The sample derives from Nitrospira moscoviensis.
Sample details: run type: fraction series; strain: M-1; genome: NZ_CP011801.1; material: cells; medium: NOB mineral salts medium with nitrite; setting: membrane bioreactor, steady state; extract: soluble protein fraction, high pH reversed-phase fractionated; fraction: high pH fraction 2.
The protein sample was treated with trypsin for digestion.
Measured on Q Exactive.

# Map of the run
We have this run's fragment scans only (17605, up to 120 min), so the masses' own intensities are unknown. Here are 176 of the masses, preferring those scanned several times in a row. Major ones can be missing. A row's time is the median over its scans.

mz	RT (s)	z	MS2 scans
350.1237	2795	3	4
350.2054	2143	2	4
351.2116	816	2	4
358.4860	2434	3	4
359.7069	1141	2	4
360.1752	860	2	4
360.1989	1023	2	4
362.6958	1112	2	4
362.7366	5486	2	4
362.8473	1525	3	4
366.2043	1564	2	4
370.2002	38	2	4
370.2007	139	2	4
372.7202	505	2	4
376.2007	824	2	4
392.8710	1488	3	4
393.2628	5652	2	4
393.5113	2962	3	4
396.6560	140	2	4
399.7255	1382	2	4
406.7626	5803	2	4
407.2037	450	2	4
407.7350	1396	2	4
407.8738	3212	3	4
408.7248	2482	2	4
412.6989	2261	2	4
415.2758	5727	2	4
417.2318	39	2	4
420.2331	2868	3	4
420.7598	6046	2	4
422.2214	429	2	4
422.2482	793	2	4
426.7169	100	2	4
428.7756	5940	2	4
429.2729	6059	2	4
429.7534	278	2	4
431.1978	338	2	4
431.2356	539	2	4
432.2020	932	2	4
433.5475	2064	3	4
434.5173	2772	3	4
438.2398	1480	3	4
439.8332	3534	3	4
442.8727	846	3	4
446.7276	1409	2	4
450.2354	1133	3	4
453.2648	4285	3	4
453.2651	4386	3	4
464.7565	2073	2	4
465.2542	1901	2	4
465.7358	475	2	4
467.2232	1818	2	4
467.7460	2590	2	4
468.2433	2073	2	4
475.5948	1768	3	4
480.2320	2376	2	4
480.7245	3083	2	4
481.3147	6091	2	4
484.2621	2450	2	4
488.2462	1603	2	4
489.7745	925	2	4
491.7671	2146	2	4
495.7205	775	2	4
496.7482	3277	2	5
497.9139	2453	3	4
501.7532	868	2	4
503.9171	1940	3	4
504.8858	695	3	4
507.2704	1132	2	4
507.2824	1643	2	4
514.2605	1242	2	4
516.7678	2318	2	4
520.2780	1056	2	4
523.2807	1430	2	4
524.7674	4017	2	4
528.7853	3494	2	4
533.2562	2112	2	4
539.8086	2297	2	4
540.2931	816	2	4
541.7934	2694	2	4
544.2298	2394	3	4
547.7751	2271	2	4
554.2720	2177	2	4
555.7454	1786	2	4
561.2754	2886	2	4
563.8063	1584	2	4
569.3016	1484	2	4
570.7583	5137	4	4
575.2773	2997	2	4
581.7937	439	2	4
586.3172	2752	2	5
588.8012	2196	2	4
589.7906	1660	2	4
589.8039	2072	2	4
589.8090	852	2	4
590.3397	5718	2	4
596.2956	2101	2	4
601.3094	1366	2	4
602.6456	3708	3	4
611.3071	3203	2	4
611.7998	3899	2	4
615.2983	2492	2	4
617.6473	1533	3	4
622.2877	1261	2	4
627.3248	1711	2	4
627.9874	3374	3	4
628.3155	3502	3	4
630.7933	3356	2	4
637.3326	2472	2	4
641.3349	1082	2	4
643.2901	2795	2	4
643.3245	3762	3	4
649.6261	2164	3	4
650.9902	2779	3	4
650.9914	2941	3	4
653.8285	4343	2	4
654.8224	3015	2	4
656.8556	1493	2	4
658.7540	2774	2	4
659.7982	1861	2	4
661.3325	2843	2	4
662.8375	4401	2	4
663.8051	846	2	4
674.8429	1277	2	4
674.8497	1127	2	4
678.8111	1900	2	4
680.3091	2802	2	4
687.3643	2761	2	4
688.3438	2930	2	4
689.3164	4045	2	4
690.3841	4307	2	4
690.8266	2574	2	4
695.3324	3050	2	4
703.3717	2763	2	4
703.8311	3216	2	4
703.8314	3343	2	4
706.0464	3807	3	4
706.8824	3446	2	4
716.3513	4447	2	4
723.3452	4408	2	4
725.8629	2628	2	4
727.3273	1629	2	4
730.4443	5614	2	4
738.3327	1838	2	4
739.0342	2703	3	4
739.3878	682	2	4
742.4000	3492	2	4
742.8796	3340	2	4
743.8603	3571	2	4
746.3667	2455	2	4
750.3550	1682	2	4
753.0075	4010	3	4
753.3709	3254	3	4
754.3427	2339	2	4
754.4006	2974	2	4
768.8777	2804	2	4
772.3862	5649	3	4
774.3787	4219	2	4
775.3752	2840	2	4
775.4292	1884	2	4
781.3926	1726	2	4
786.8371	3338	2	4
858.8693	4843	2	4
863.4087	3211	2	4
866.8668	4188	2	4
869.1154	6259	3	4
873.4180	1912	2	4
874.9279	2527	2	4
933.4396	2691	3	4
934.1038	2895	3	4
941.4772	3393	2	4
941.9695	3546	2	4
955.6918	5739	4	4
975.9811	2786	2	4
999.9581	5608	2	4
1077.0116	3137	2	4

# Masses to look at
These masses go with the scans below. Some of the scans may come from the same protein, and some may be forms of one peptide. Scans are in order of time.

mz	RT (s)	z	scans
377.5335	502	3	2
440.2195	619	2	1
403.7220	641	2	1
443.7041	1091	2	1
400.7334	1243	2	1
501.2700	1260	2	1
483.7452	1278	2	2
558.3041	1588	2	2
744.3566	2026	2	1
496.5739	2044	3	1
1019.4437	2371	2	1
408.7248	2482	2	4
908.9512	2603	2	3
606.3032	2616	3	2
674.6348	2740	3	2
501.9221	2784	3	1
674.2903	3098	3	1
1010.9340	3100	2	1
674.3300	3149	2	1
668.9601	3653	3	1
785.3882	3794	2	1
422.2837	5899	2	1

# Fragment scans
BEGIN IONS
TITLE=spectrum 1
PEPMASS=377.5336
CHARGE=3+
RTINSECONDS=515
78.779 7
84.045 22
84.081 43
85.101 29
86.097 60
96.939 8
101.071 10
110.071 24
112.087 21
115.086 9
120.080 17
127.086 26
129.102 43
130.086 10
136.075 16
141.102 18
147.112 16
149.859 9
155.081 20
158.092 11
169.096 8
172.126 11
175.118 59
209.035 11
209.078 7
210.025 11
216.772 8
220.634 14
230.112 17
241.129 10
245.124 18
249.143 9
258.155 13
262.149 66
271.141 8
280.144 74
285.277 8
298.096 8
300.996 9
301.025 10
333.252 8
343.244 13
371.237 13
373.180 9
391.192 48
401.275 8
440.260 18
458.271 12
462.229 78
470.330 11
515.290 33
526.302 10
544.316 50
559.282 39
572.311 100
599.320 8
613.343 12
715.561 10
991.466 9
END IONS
Best match: RTISGGPAESR
Assignment confidence: 0.99
From: Proteasome-associated ATPase (arc, A0A0K2GG68)
Identified fragments:
84.045 imm(E-H2O)
86.097 imm(L/I)
112.087 imm(R-NH3)
127.086 internal-GP-CO
141.102 internal-PA-CO
155.081 internal-GP
158.092 y1-NH3
169.096 internal-PA
175.118 y1
220.634 b4-H2O++
241.129 b2-NH3
245.124 y2-NH3
249.143 b5-H2O++
258.155 b2
262.149 y2
271.141 y5-H2O++
280.144 y5++
343.244 a3
371.237 b3
373.180 y3-H2O
391.192 y3
440.260 b4-H2O
458.271 b4
462.229 y4
515.290 b5
544.316 a6
559.282 y5
572.311 b6

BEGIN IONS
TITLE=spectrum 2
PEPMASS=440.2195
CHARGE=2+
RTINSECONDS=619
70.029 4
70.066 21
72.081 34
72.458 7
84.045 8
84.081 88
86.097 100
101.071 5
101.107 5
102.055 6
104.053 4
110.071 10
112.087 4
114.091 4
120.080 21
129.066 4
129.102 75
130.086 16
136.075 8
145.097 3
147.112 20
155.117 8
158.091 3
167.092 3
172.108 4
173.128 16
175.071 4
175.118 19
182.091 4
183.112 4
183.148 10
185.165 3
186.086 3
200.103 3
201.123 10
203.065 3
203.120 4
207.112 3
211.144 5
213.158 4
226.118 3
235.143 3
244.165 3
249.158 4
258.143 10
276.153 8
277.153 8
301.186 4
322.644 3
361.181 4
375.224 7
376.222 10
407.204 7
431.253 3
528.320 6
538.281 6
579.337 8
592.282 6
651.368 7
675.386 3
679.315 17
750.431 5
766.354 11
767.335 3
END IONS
Best match: LSSGQMTR
Assignment confidence: 0.98
From: ABC-type transport system, ATP-binding component (NITMOv2_3673, A0A0K2GGH9)
Identified fragments:
84.045 imm(Q-NH3)
86.097 imm(L/I)
101.071 imm(Q)
104.053 imm(M)
112.087 imm(R-NH3)
158.091 y1-NH3
173.128 a2
175.118 y1
183.112 b2-H2O
201.123 b2
407.204 y3
592.282 y5
679.315 y6
766.354 y7
Probable second peptide in the scan: KVIYVEK, charge 2, m/z 439.77; its peaks: y1 147.112, y2 276.153, y3 375.224, y4 538.281, y5 651.368, y6 750.431

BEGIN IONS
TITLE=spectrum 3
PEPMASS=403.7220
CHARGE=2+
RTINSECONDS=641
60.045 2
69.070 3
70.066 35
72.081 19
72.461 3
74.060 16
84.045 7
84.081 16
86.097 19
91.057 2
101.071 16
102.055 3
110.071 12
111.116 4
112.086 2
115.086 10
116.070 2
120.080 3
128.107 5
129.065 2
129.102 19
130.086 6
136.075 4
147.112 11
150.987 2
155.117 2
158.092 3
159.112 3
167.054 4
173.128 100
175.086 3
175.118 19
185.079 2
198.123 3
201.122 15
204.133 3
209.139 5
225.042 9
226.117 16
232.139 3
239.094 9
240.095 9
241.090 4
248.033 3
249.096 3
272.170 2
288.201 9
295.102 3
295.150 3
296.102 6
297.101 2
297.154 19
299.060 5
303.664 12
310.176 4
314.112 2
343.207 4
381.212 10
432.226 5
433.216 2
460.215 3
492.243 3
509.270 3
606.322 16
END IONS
Best match: TVPQAYK
Assignment confidence: 0.99
From: Pyruvate, phosphate dikinase (ppdK, A0A0K2GF53)
Identified fragments:
70.066 imm(P)
72.081 imm(V)
74.060 a1
84.045 imm(Q-NH3)
84.081 imm(K-NH3)
101.071 imm(Q)
129.102 y1-H2O
130.086 y1-NH3
136.075 imm(Y)
147.112 y1
173.128 a2
198.123 internal-PQ-CO
201.122 b2
226.117 internal-PQ
295.150 y5-NH3++
297.154 internal-PQA
303.664 y5++
310.176 y2
381.212 y3
460.215 internal-PQAY
492.243 y4-NH3
509.270 y4
606.322 y5

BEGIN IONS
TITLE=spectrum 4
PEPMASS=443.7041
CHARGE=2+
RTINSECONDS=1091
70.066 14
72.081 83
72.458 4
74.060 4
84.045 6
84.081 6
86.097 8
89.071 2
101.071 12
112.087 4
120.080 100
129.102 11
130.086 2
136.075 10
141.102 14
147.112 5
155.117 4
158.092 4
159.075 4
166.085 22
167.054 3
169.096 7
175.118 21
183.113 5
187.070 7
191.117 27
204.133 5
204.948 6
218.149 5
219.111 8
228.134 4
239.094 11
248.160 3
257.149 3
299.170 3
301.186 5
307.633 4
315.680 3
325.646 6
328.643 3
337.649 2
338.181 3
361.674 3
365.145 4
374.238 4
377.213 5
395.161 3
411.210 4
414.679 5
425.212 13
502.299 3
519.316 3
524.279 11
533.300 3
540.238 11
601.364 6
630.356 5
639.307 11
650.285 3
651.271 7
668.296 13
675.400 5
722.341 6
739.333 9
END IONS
Best match: FAQDSYR
Assignment confidence: 0.99
From: Pyruvate, phosphate dikinase (ppdK, A0A0K2GF53)
Identified fragments:
84.045 imm(Q-NH3)
101.071 imm(Q)
112.087 imm(R-NH3)
120.080 imm(F)
136.075 imm(Y)
158.092 y1-NH3
175.118 y1
191.117 a2
219.111 b2
325.646 y5-H2O++
338.181 y2
425.212 y3
540.238 y4
650.285 y5-H2O
651.271 y5-NH3
668.296 y5
739.333 y6

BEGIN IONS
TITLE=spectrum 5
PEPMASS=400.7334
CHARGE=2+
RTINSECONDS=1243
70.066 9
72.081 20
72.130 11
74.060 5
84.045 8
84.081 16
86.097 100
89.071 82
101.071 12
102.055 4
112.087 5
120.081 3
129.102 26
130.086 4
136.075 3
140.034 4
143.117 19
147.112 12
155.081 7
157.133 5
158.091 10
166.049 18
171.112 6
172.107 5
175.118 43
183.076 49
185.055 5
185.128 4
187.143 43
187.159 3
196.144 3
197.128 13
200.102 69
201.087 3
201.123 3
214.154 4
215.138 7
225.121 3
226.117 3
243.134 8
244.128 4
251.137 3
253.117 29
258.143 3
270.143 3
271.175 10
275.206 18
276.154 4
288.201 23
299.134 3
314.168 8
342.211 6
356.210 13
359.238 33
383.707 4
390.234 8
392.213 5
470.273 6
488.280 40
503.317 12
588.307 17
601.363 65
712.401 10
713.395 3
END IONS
Best match: AQIEALR
Assignment confidence: 0.98
From: Proteasome-associated ATPase (arc, A0A0K2GG68)
Identified fragments:
84.045 imm(E-H2O)
86.097 imm(L/I)
101.071 imm(Q)
102.055 imm(E)
112.087 imm(R-NH3)
157.133 internal-AL-CO
158.091 y1-NH3
172.107 a2
175.118 y1
183.076 b2-NH3
185.128 internal-AL
200.102 b2
201.087 internal-EA
215.138 internal-IE-CO
225.121 internal-IE-H2O
243.134 internal-IE
271.175 y2-NH3
288.201 y2
314.168 internal-IEA
342.211 y3-NH3
356.210 y6-H2O++
359.238 y3
470.273 y4-H2O
488.280 y4
601.363 y5
712.401 y6-NH3

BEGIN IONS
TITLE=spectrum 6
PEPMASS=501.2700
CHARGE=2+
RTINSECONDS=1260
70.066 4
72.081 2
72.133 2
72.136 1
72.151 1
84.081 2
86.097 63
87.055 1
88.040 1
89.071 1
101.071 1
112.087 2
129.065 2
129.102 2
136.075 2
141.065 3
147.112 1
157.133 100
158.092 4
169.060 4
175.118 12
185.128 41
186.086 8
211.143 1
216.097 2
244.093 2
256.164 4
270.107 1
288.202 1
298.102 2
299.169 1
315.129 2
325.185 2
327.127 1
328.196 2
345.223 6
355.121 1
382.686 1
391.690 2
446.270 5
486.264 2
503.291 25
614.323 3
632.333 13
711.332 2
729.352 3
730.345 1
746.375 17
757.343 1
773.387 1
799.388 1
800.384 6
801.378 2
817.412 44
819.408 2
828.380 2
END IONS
Best match: AIANEGTGLR
Assignment confidence: 0.99
From: Proteasome-associated ATPase (arc, A0A0K2GG68)
Identified fragments:
86.097 imm(L/I)
87.055 imm(N)
112.087 imm(R-NH3)
157.133 a2
158.092 y1-NH3
175.118 y1
185.128 b2
186.086 internal-AN
216.097 internal-GTG
244.093 internal-NE
256.164 b3
288.202 y2
299.169 internal-IAN
315.129 internal-ANE
328.196 y3-NH3
345.223 y3
446.270 y4
486.264 y5-NH3
503.291 y5
614.323 y6-H2O
632.333 y6
729.352 y7-NH3
746.375 y7
800.384 y8-NH3
817.412 y8

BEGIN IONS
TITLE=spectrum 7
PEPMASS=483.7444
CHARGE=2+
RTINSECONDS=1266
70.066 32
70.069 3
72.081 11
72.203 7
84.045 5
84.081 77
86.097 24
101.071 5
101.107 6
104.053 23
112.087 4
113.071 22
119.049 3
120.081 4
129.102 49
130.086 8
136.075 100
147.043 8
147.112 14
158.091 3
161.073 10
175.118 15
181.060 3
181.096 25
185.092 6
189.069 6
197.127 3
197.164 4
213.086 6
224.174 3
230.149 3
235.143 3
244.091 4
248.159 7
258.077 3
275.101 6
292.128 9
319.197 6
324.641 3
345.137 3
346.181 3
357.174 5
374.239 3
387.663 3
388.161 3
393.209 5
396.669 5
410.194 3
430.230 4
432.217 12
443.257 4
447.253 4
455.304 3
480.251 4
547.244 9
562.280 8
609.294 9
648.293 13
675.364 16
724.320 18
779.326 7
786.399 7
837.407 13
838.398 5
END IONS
Best match: YQLDQATK
Assignment confidence: 0.99
From: Proteasome-associated ATPase (arc, A0A0K2GG68)
Identified fragments:
84.045 imm(Q-NH3)
84.081 imm(K-NH3)
86.097 imm(L/I)
101.071 imm(Q)
101.107 imm(K)
129.102 y1-H2O
130.086 y1-NH3
136.075 imm(Y)
147.112 y1
230.149 y2-H2O
248.159 y2
275.101 b2-NH3
292.128 b2
319.197 y3
357.174 internal-QLD
393.209 y7-H2O++
430.230 y4-NH3
447.253 y4
562.280 y5
648.293 b5
675.364 y6
786.399 y7-NH3
Probable second peptide in the scan: KLDEASFR, charge 2, m/z 483.26; its peaks: y1 175.118, y4 480.251, y5 609.294, y6 724.320, y7 837.407

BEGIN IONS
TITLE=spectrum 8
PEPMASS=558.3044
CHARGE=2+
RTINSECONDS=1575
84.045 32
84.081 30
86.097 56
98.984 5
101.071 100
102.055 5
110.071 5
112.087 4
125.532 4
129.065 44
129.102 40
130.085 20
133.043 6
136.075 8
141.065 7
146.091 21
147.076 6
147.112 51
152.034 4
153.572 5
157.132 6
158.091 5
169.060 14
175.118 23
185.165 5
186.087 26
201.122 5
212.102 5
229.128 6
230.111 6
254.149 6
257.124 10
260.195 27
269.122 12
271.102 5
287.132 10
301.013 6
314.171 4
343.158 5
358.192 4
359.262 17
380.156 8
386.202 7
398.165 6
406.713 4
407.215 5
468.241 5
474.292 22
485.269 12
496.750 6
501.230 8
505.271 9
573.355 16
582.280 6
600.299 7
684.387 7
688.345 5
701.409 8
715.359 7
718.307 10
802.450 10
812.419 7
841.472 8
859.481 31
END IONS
Best match: AGQGTQVDVLK
Assignment confidence: 0.99
From: Putative heavy metal efflux pump protein CzcC (NITMOv2_2911, A0A0K2GFD8)
Identified fragments:
84.045 imm(Q-NH3)
84.081 imm(K-NH3)
86.097 imm(L/I)
101.071 a2
129.065 b2
129.102 y1-H2O
130.085 y1-NH3
147.112 y1
158.091 internal-GQ-CO
186.087 internal-GQ
212.102 internal-TQ-H2O
229.128 a3
230.111 internal-TQ
257.124 b3
260.195 y2
269.122 internal-QGT-H2O
287.132 internal-QGT
314.171 internal-VDV
343.158 internal-QVD
359.262 y3
386.202 internal-GTQV
398.165 b5-NH3
474.292 y4
485.269 y9-H2O++
573.355 y5
684.387 y6-NH3
701.409 y6
802.450 y7
841.472 y8-H2O
859.481 y8

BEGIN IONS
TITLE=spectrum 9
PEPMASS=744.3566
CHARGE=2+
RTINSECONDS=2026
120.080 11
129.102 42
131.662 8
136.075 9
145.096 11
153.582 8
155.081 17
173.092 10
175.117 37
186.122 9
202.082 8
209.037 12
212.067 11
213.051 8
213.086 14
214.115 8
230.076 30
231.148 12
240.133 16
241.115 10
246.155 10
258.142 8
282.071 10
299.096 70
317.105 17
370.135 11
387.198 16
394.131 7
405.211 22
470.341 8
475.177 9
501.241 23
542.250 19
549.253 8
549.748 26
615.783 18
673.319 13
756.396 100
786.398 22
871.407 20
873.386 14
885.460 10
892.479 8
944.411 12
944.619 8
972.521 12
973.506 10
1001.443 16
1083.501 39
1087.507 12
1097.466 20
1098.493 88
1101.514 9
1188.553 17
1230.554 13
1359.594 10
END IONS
Best match: KEFPDDPNEQLR
Assignment confidence: 0.90
From: Pyruvate, phosphate dikinase (ppdK, A0A0K2GF53)
Identified fragments:
120.080 imm(F)
175.117 y1
240.133 b2-H2O
241.115 b2-NH3
258.142 b2
387.198 b3-H2O
405.211 b3
475.177 internal-FPDD
542.250 y9++
615.783 y10++
756.396 y6
871.407 y7
1083.501 y9
1230.554 y10
1359.594 y11

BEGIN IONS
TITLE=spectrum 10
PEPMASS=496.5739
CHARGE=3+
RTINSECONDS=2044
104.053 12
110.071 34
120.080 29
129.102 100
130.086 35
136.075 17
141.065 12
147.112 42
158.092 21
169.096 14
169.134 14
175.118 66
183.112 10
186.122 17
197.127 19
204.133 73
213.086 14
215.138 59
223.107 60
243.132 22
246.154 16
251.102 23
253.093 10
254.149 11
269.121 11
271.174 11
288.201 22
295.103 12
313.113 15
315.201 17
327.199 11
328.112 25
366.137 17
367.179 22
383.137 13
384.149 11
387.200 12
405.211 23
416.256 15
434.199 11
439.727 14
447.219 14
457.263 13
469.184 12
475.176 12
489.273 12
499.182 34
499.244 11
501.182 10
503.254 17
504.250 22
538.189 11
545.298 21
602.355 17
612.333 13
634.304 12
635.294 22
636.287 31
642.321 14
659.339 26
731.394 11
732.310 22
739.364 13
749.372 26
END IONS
Best match: KEFPDDPNEQLR
Assignment confidence: 0.99
From: Pyruvate, phosphate dikinase (ppdK, A0A0K2GF53)
Identified fragments:
120.080 imm(F)
158.092 y1-NH3
175.118 y1
271.174 y2-NH3
288.201 y2
328.112 internal-PDD
387.200 b3-H2O
405.211 b3
416.256 y3
475.176 internal-FPDD
545.298 y4
642.321 y5-NH3
659.339 y5
732.310 b6
739.364 y6-NH3

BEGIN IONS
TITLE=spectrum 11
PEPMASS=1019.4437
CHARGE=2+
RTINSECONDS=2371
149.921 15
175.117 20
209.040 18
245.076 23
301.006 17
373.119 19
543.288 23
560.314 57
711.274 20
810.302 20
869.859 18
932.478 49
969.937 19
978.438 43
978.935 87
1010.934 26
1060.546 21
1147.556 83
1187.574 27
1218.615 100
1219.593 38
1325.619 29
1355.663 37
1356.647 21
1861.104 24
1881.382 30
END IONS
Best match: QM(+15.99)DEYHASQGSLDQSLGR
Assignment confidence: 0.90
From: Small ribosomal subunit protein bS1 (rpsA, A0A0K2G782)
Identified fragments:
175.117 y1
245.076 internal-DE
373.119 b3-H2O
543.288 y5-NH3
560.314 y5
932.478 y9
1010.934 precursor-NH3++
1060.546 y10
1147.556 y11
1218.615 y12
1355.663 y13

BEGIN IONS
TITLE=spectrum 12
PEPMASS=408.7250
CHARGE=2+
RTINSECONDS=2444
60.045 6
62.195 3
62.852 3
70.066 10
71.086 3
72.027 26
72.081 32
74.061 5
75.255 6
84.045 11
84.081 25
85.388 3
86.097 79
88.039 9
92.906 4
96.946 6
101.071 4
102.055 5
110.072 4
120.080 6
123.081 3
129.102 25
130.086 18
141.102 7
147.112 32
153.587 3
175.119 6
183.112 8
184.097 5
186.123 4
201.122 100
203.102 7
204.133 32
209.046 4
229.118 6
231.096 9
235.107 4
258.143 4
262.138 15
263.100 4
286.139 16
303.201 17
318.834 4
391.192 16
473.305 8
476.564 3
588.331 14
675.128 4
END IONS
Best match: DLDGLVGK
Assignment confidence: 0.99
From: Small ribosomal subunit protein bS1 (rpsA, A0A0K2G782)
Identified fragments:
72.081 imm(V)
84.081 imm(K-NH3)
86.097 imm(L/I)
88.039 a1
129.102 y1-H2O
130.086 y1-NH3
147.112 y1
186.123 y2-H2O
201.122 a2
204.133 y2
229.118 b2
286.139 internal-LDG
303.201 y3
473.305 y5
588.331 y6

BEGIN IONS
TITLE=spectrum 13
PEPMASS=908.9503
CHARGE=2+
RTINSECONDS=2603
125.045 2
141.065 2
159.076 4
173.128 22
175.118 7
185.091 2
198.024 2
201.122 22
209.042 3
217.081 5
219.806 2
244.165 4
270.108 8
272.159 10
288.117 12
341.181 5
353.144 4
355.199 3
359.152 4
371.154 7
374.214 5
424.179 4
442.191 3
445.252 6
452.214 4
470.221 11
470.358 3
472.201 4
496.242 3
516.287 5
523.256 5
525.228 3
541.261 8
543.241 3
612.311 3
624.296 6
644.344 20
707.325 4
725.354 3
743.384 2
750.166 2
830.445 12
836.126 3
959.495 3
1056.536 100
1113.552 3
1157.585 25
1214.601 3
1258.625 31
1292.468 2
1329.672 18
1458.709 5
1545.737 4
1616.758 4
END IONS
Best match: TVASEATTPESVGAAAAQR
Assignment confidence: 0.99
From: Lipoprotein (NITMOv2_0841, A0A0K2G8H7)
Identified fragments:
141.065 internal-AS-H2O
159.076 internal-AS
173.128 a2
175.118 y1
201.122 b2
217.081 internal-SE
244.165 a3
270.108 internal-ASE-H2O
272.159 b3
288.117 internal-ASE
341.181 b4-H2O
359.152 internal-ASEA
374.214 y3
445.252 y4
470.221 b5-H2O
516.287 y5
541.261 b6-H2O
644.344 y7
830.445 y9
959.495 y10
1056.536 y11
1157.585 y12
1258.625 y13
1329.672 y14
1458.709 y15
1545.737 y16

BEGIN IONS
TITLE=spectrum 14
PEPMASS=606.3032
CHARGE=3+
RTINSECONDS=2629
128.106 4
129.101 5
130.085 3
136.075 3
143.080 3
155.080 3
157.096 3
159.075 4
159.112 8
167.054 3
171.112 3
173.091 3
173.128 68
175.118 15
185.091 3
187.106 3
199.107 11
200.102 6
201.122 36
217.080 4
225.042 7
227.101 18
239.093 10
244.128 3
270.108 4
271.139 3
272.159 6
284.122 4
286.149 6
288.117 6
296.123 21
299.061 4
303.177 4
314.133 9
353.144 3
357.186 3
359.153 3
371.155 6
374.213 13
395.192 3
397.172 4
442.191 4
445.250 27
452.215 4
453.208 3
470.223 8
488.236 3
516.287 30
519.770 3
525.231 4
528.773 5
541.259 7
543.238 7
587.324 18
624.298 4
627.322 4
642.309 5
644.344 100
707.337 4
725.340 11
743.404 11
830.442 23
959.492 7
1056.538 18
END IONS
The same neutral mass as scan 13, at another charge and at about the same time. Recurring here: scan 13's y1, y3, y4, y5, y7, y9, y10 and y11.
Best match: TVASEATTPESVGAAAAQR
Assignment confidence: 0.99
From: Lipoprotein (NITMOv2_0841, A0A0K2G8H7)
Identified fragments:
129.101 internal-VG-CO
143.080 internal-AA
155.080 internal-AT-H2O
157.096 internal-VG
159.075 internal-AS
159.112 internal-SV-CO
171.112 internal-VA
173.091 internal-AT
173.128 a2
175.118 y1
187.106 internal-SV
199.107 internal-TP
200.102 internal-AQ
201.122 b2
217.080 internal-SE
227.101 internal-PE
244.128 internal-SVG
270.108 internal-ASE-H2O
271.139 internal-AAQ
272.159 b3
286.149 y2-NH3
288.117 internal-ASE
296.123 internal-PES-H2O
303.177 y2
314.133 internal-PES
357.186 y3-NH3
359.153 internal-ASEA
374.213 y3
445.250 y4
470.223 b5-H2O
488.236 b5
516.287 y5
519.770 y11-H2O++
528.773 y11++
541.259 b6-H2O
587.324 y6
627.322 y7-NH3
642.309 b7-H2O
644.344 y7
830.442 y9
959.492 y10
1056.538 y11

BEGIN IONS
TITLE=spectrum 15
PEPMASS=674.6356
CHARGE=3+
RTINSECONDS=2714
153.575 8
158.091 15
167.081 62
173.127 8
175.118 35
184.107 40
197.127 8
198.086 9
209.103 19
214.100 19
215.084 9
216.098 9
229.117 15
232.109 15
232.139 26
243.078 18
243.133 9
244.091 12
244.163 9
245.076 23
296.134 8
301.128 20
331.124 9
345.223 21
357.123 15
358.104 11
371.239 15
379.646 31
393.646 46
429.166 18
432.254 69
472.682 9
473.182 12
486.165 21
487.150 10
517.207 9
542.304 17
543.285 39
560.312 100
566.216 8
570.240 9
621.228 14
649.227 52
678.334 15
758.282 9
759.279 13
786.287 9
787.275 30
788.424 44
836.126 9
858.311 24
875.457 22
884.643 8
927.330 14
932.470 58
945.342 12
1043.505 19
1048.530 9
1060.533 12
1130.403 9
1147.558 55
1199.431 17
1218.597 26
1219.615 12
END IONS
Relative to scan 11, the neutral mass is about 15.99 Da lighter. Shared peaks include that scan's y1, y5, y9, y10, y11 and y12.
Best match: QMDEYHASQGSLDQSLGR
Assignment confidence: 0.99
From: Small ribosomal subunit protein bS1 (rpsA, A0A0K2G782)
Identified fragments:
158.091 y1-NH3
175.118 y1
198.086 internal-SQ-H2O
209.103 internal-HA
216.098 internal-SQ
229.117 internal-LD
232.109 a2
232.139 y2
243.078 b2-NH3
244.091 internal-DQ
245.076 internal-DE
296.134 internal-HAS
301.128 internal-YH
331.124 internal-DQS
345.223 y3
357.123 b3-H2O
358.104 b3-NH3
393.646 b6-H2O++
429.166 b7-H2O++
432.254 y4
472.682 b8-H2O++
486.165 b4-H2O
487.150 b4-NH3
542.304 y5-H2O
543.285 y5-NH3
560.312 y5
649.227 b5-H2O
678.334 y13++
786.287 b6-H2O
787.275 b6-NH3
788.424 y7
858.311 b7-NH3
875.457 y8
932.470 y9
945.342 b8-NH3
1043.505 y10-NH3
1060.533 y10
1130.403 b10-NH3
1147.558 y11
1218.597 y12

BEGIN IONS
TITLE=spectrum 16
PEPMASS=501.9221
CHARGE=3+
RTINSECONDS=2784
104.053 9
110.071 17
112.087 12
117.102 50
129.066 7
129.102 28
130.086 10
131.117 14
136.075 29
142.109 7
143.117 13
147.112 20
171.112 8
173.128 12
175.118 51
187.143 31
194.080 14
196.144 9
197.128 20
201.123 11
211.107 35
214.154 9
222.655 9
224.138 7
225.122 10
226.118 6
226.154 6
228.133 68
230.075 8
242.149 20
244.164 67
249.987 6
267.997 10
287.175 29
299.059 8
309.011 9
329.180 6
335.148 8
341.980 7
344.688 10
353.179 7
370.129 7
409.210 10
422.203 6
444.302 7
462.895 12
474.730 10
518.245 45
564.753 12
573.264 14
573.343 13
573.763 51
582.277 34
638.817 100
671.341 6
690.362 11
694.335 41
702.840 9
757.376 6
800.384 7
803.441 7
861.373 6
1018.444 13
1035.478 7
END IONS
Best match: VQIQSMEDEIRR
Assignment confidence: 0.99
From: Proteasome-associated ATPase (arc, A0A0K2GG68)
Identified fragments:
104.053 imm(M)
112.087 imm(R-NH3)
175.118 y1
211.107 b2-NH3
214.154 internal-QI-CO
222.655 y3++
228.133 b2
242.149 internal-QI
287.175 y4++
329.180 internal-IQS
344.688 y5++
409.210 y6++
444.302 y3
474.730 y7++
518.245 y8++
573.264 y9-H2O++
573.343 y4
573.763 y9-NH3++
582.277 y9++
638.817 y10++
671.341 y5-NH3
694.335 y11-NH3++
702.840 y11++
800.384 y6-NH3
1035.478 y8

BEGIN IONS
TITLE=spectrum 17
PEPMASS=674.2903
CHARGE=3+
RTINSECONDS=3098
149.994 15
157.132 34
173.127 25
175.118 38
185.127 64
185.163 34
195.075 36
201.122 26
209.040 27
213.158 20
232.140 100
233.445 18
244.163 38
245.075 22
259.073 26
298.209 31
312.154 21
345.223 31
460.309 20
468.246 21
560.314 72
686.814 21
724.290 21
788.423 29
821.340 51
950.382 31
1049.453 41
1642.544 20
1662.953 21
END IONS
Compared with scan 15, this peptide measures about 1.04 Da lighter. Recurring here: that scan's y1, y2, y3, y5 and y7.
Best match: (-17.03)-QM(+15.99)DEYHASQGSLDQSLGR
Assignment confidence: 0.90
From: Small ribosomal subunit protein bS1 (rpsA, A0A0K2G782)
Identified fragments:
175.118 y1
195.075 b2-CH4SO
232.140 y2
259.073 b2
345.223 y3
560.314 y5
788.423 y7

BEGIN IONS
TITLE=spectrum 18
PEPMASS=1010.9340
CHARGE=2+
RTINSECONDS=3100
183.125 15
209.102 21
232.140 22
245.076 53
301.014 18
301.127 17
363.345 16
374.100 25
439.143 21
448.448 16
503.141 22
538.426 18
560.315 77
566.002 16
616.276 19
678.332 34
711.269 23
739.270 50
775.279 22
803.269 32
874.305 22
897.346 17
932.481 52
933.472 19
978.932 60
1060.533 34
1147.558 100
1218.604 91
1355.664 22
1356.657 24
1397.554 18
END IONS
Relative to scan 11, the neutral mass is about 17.02 Da lighter. The peaks in common include scan 11's y5, y9, y10, y11, y12 and y13.
Best match: (-17.03)-QM(+15.99)DEYHASQGSLDQSLGR
Assignment confidence: 0.99
From: Small ribosomal subunit protein bS1 (rpsA, A0A0K2G782)
Identified fragments:
209.102 internal-HA
232.140 y2
245.076 internal-DE
301.127 internal-YH
374.100 b3
439.143 b4-CH4SO
503.141 b4
560.315 y5
678.332 y13++
739.270 b6-CH4SO
803.269 b6
874.305 b7
932.481 y9
978.932 precursor-CH4SO++
1060.533 y10
1147.558 y11
1218.604 y12
1355.664 y13
1356.657 y13 isotope
1397.554 b13-CH4SO

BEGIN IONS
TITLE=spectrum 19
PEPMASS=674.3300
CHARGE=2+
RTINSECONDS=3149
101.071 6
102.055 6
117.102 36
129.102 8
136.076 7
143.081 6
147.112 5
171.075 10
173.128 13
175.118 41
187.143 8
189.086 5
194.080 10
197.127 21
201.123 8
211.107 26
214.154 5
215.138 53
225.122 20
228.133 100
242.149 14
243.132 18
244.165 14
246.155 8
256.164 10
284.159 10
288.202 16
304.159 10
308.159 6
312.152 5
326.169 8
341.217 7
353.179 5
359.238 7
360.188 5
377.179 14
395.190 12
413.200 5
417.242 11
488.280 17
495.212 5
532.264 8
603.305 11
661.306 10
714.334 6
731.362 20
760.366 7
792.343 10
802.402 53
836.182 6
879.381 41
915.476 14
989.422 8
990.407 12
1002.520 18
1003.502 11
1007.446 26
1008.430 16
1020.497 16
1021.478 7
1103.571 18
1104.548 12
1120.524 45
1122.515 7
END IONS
Compared with scan 16, this peptide measures about 156.10 Da lighter. Recurring here: that scan's b2 and y1. Moved by the same mass: scan 16's y3 to 288.202 (y2 here), y4 to 417.242 (y3 here), y8 to 879.381 (y7 here).
Best match: VQIQSMEDEIR
Assignment confidence: 0.99
From: Proteasome-associated ATPase (arc, A0A0K2GG68)
Identified fragments:
101.071 imm(Q)
102.055 imm(E)
175.118 y1
211.107 b2-NH3
228.133 b2
288.202 y2
341.217 b3
417.242 y3
495.212 y8-H2O++
532.264 y4
661.306 y5
792.343 y6
879.381 y7
989.422 y8-H2O
990.407 y8-NH3
1007.446 y8
1120.524 y9
Probable second peptide in the scan: ELTSLAQDEIAR, charge 2, m/z 673.35; its peaks: b2 243.132, y2 246.155, y3 359.238, y4 488.280, y5 603.305, y6 731.362, y7 802.402, y9 1002.520

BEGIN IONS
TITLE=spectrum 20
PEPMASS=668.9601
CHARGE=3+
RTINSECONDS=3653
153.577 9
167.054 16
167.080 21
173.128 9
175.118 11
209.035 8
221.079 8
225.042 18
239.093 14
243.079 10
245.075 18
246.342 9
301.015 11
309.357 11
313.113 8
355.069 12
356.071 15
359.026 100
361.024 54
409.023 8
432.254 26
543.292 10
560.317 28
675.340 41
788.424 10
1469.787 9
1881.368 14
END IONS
Compared with scan 17, this peptide measures about 15.99 Da lighter. Recurring here: that scan's y1, y5 and y7. Moved by the same mass: that scan's b2 to 243.079.
Best match: (-17.03)-QMDEYHASQGSLDQSLGR
Assignment confidence: 0.90
From: Small ribosomal subunit protein bS1 (rpsA, A0A0K2G782)
Identified fragments:
175.118 y1
243.079 b2
432.254 y4
543.292 y5-NH3
560.317 y5
675.340 y6
788.424 y7

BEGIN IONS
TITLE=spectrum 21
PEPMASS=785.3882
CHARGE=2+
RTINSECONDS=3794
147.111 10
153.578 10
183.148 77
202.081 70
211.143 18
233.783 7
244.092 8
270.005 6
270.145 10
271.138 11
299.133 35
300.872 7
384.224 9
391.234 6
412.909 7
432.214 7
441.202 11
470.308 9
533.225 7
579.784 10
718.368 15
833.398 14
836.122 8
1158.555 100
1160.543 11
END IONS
Best match: SNPIPLDDLTAEER
Assignment confidence: 0.90
From: Addiction module component (NITMOv2_4749, A0A0K2GJJ0)
Identified fragments:
183.148 internal-PI-CO
202.081 b2
211.143 internal-PI
271.138 a3
299.133 b3
579.784 y10++
718.368 y6
833.398 y7
1158.555 y10

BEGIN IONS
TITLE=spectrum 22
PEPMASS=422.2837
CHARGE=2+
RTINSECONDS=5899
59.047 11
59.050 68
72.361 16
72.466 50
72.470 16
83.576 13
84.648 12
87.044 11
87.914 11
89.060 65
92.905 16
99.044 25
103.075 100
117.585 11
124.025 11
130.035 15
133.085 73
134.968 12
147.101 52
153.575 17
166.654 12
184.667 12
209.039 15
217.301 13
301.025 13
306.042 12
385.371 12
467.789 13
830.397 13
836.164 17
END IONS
Best match: no confident match

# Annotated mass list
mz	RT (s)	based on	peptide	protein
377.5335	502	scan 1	RTISGGPAESR	arc
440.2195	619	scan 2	LSSGQMTR	ABC-type transport system, ATP-binding component (A0A0K2GGH9)
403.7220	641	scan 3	TVPQAYK	ppdK
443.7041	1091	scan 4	FAQDSYR	ppdK
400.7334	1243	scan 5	AQIEALR	arc
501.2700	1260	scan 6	AIANEGTGLR	arc
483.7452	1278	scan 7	YQLDQATK	arc
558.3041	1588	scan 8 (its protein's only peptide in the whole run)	AGQGTQVDVLK	Putative heavy metal efflux pump protein CzcC (A0A0K2GFD8) (rests on one peptide)
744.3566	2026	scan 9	KEFPDDPNEQLR	ppdK
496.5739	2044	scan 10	KEFPDDPNEQLR	ppdK
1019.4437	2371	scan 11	QM(+15.99)DEYHASQGSLDQSLGR	rpsA
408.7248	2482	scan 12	DLDGLVGK	rpsA
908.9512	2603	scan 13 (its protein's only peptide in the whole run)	TVASEATTPESVGAAAAQR	Lipoprotein (A0A0K2G8H7) (rests on one peptide)
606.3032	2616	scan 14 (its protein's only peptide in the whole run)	TVASEATTPESVGAAAAQR	Lipoprotein (A0A0K2G8H7) (rests on one peptide)
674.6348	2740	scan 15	QMDEYHASQGSLDQSLGR	rpsA
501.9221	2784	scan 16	VQIQSMEDEIRR	arc
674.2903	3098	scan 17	(-17.03)-QM(+15.99)DEYHASQGSLDQSLGR	rpsA
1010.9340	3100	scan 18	(-17.03)-QM(+15.99)DEYHASQGSLDQSLGR	rpsA
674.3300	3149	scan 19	VQIQSMEDEIR	arc
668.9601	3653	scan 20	(-17.03)-QMDEYHASQGSLDQSLGR	rpsA
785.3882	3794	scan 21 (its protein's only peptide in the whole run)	SNPIPLDDLTAEER	Addiction module component (A0A0K2GJJ0) (rests on one peptide)
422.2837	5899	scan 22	unassigned	-

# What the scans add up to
- Scans 1, 5, 6, 7, 16 and 19: 6 peptides of Proteasome-associated ATPase (arc, A0A0K2GG68). These scans cover residues 48-59, 65-72, 86-92, 517-526 and 568-578 of its 589 residues.
- Scans 3, 4, 9 and 10: 3 peptides of Pyruvate, phosphate dikinase (ppdK, A0A0K2GF53). These scans cover residues 133-139, 198-209 and 301-307 of its 935 residues.
- Scans 11, 12, 15, 17, 18 and 20: 2 peptides of Small ribosomal subunit protein bS1 (rpsA, A0A0K2G782). These scans cover residues 151-158 and 539-556 of its 569 residues.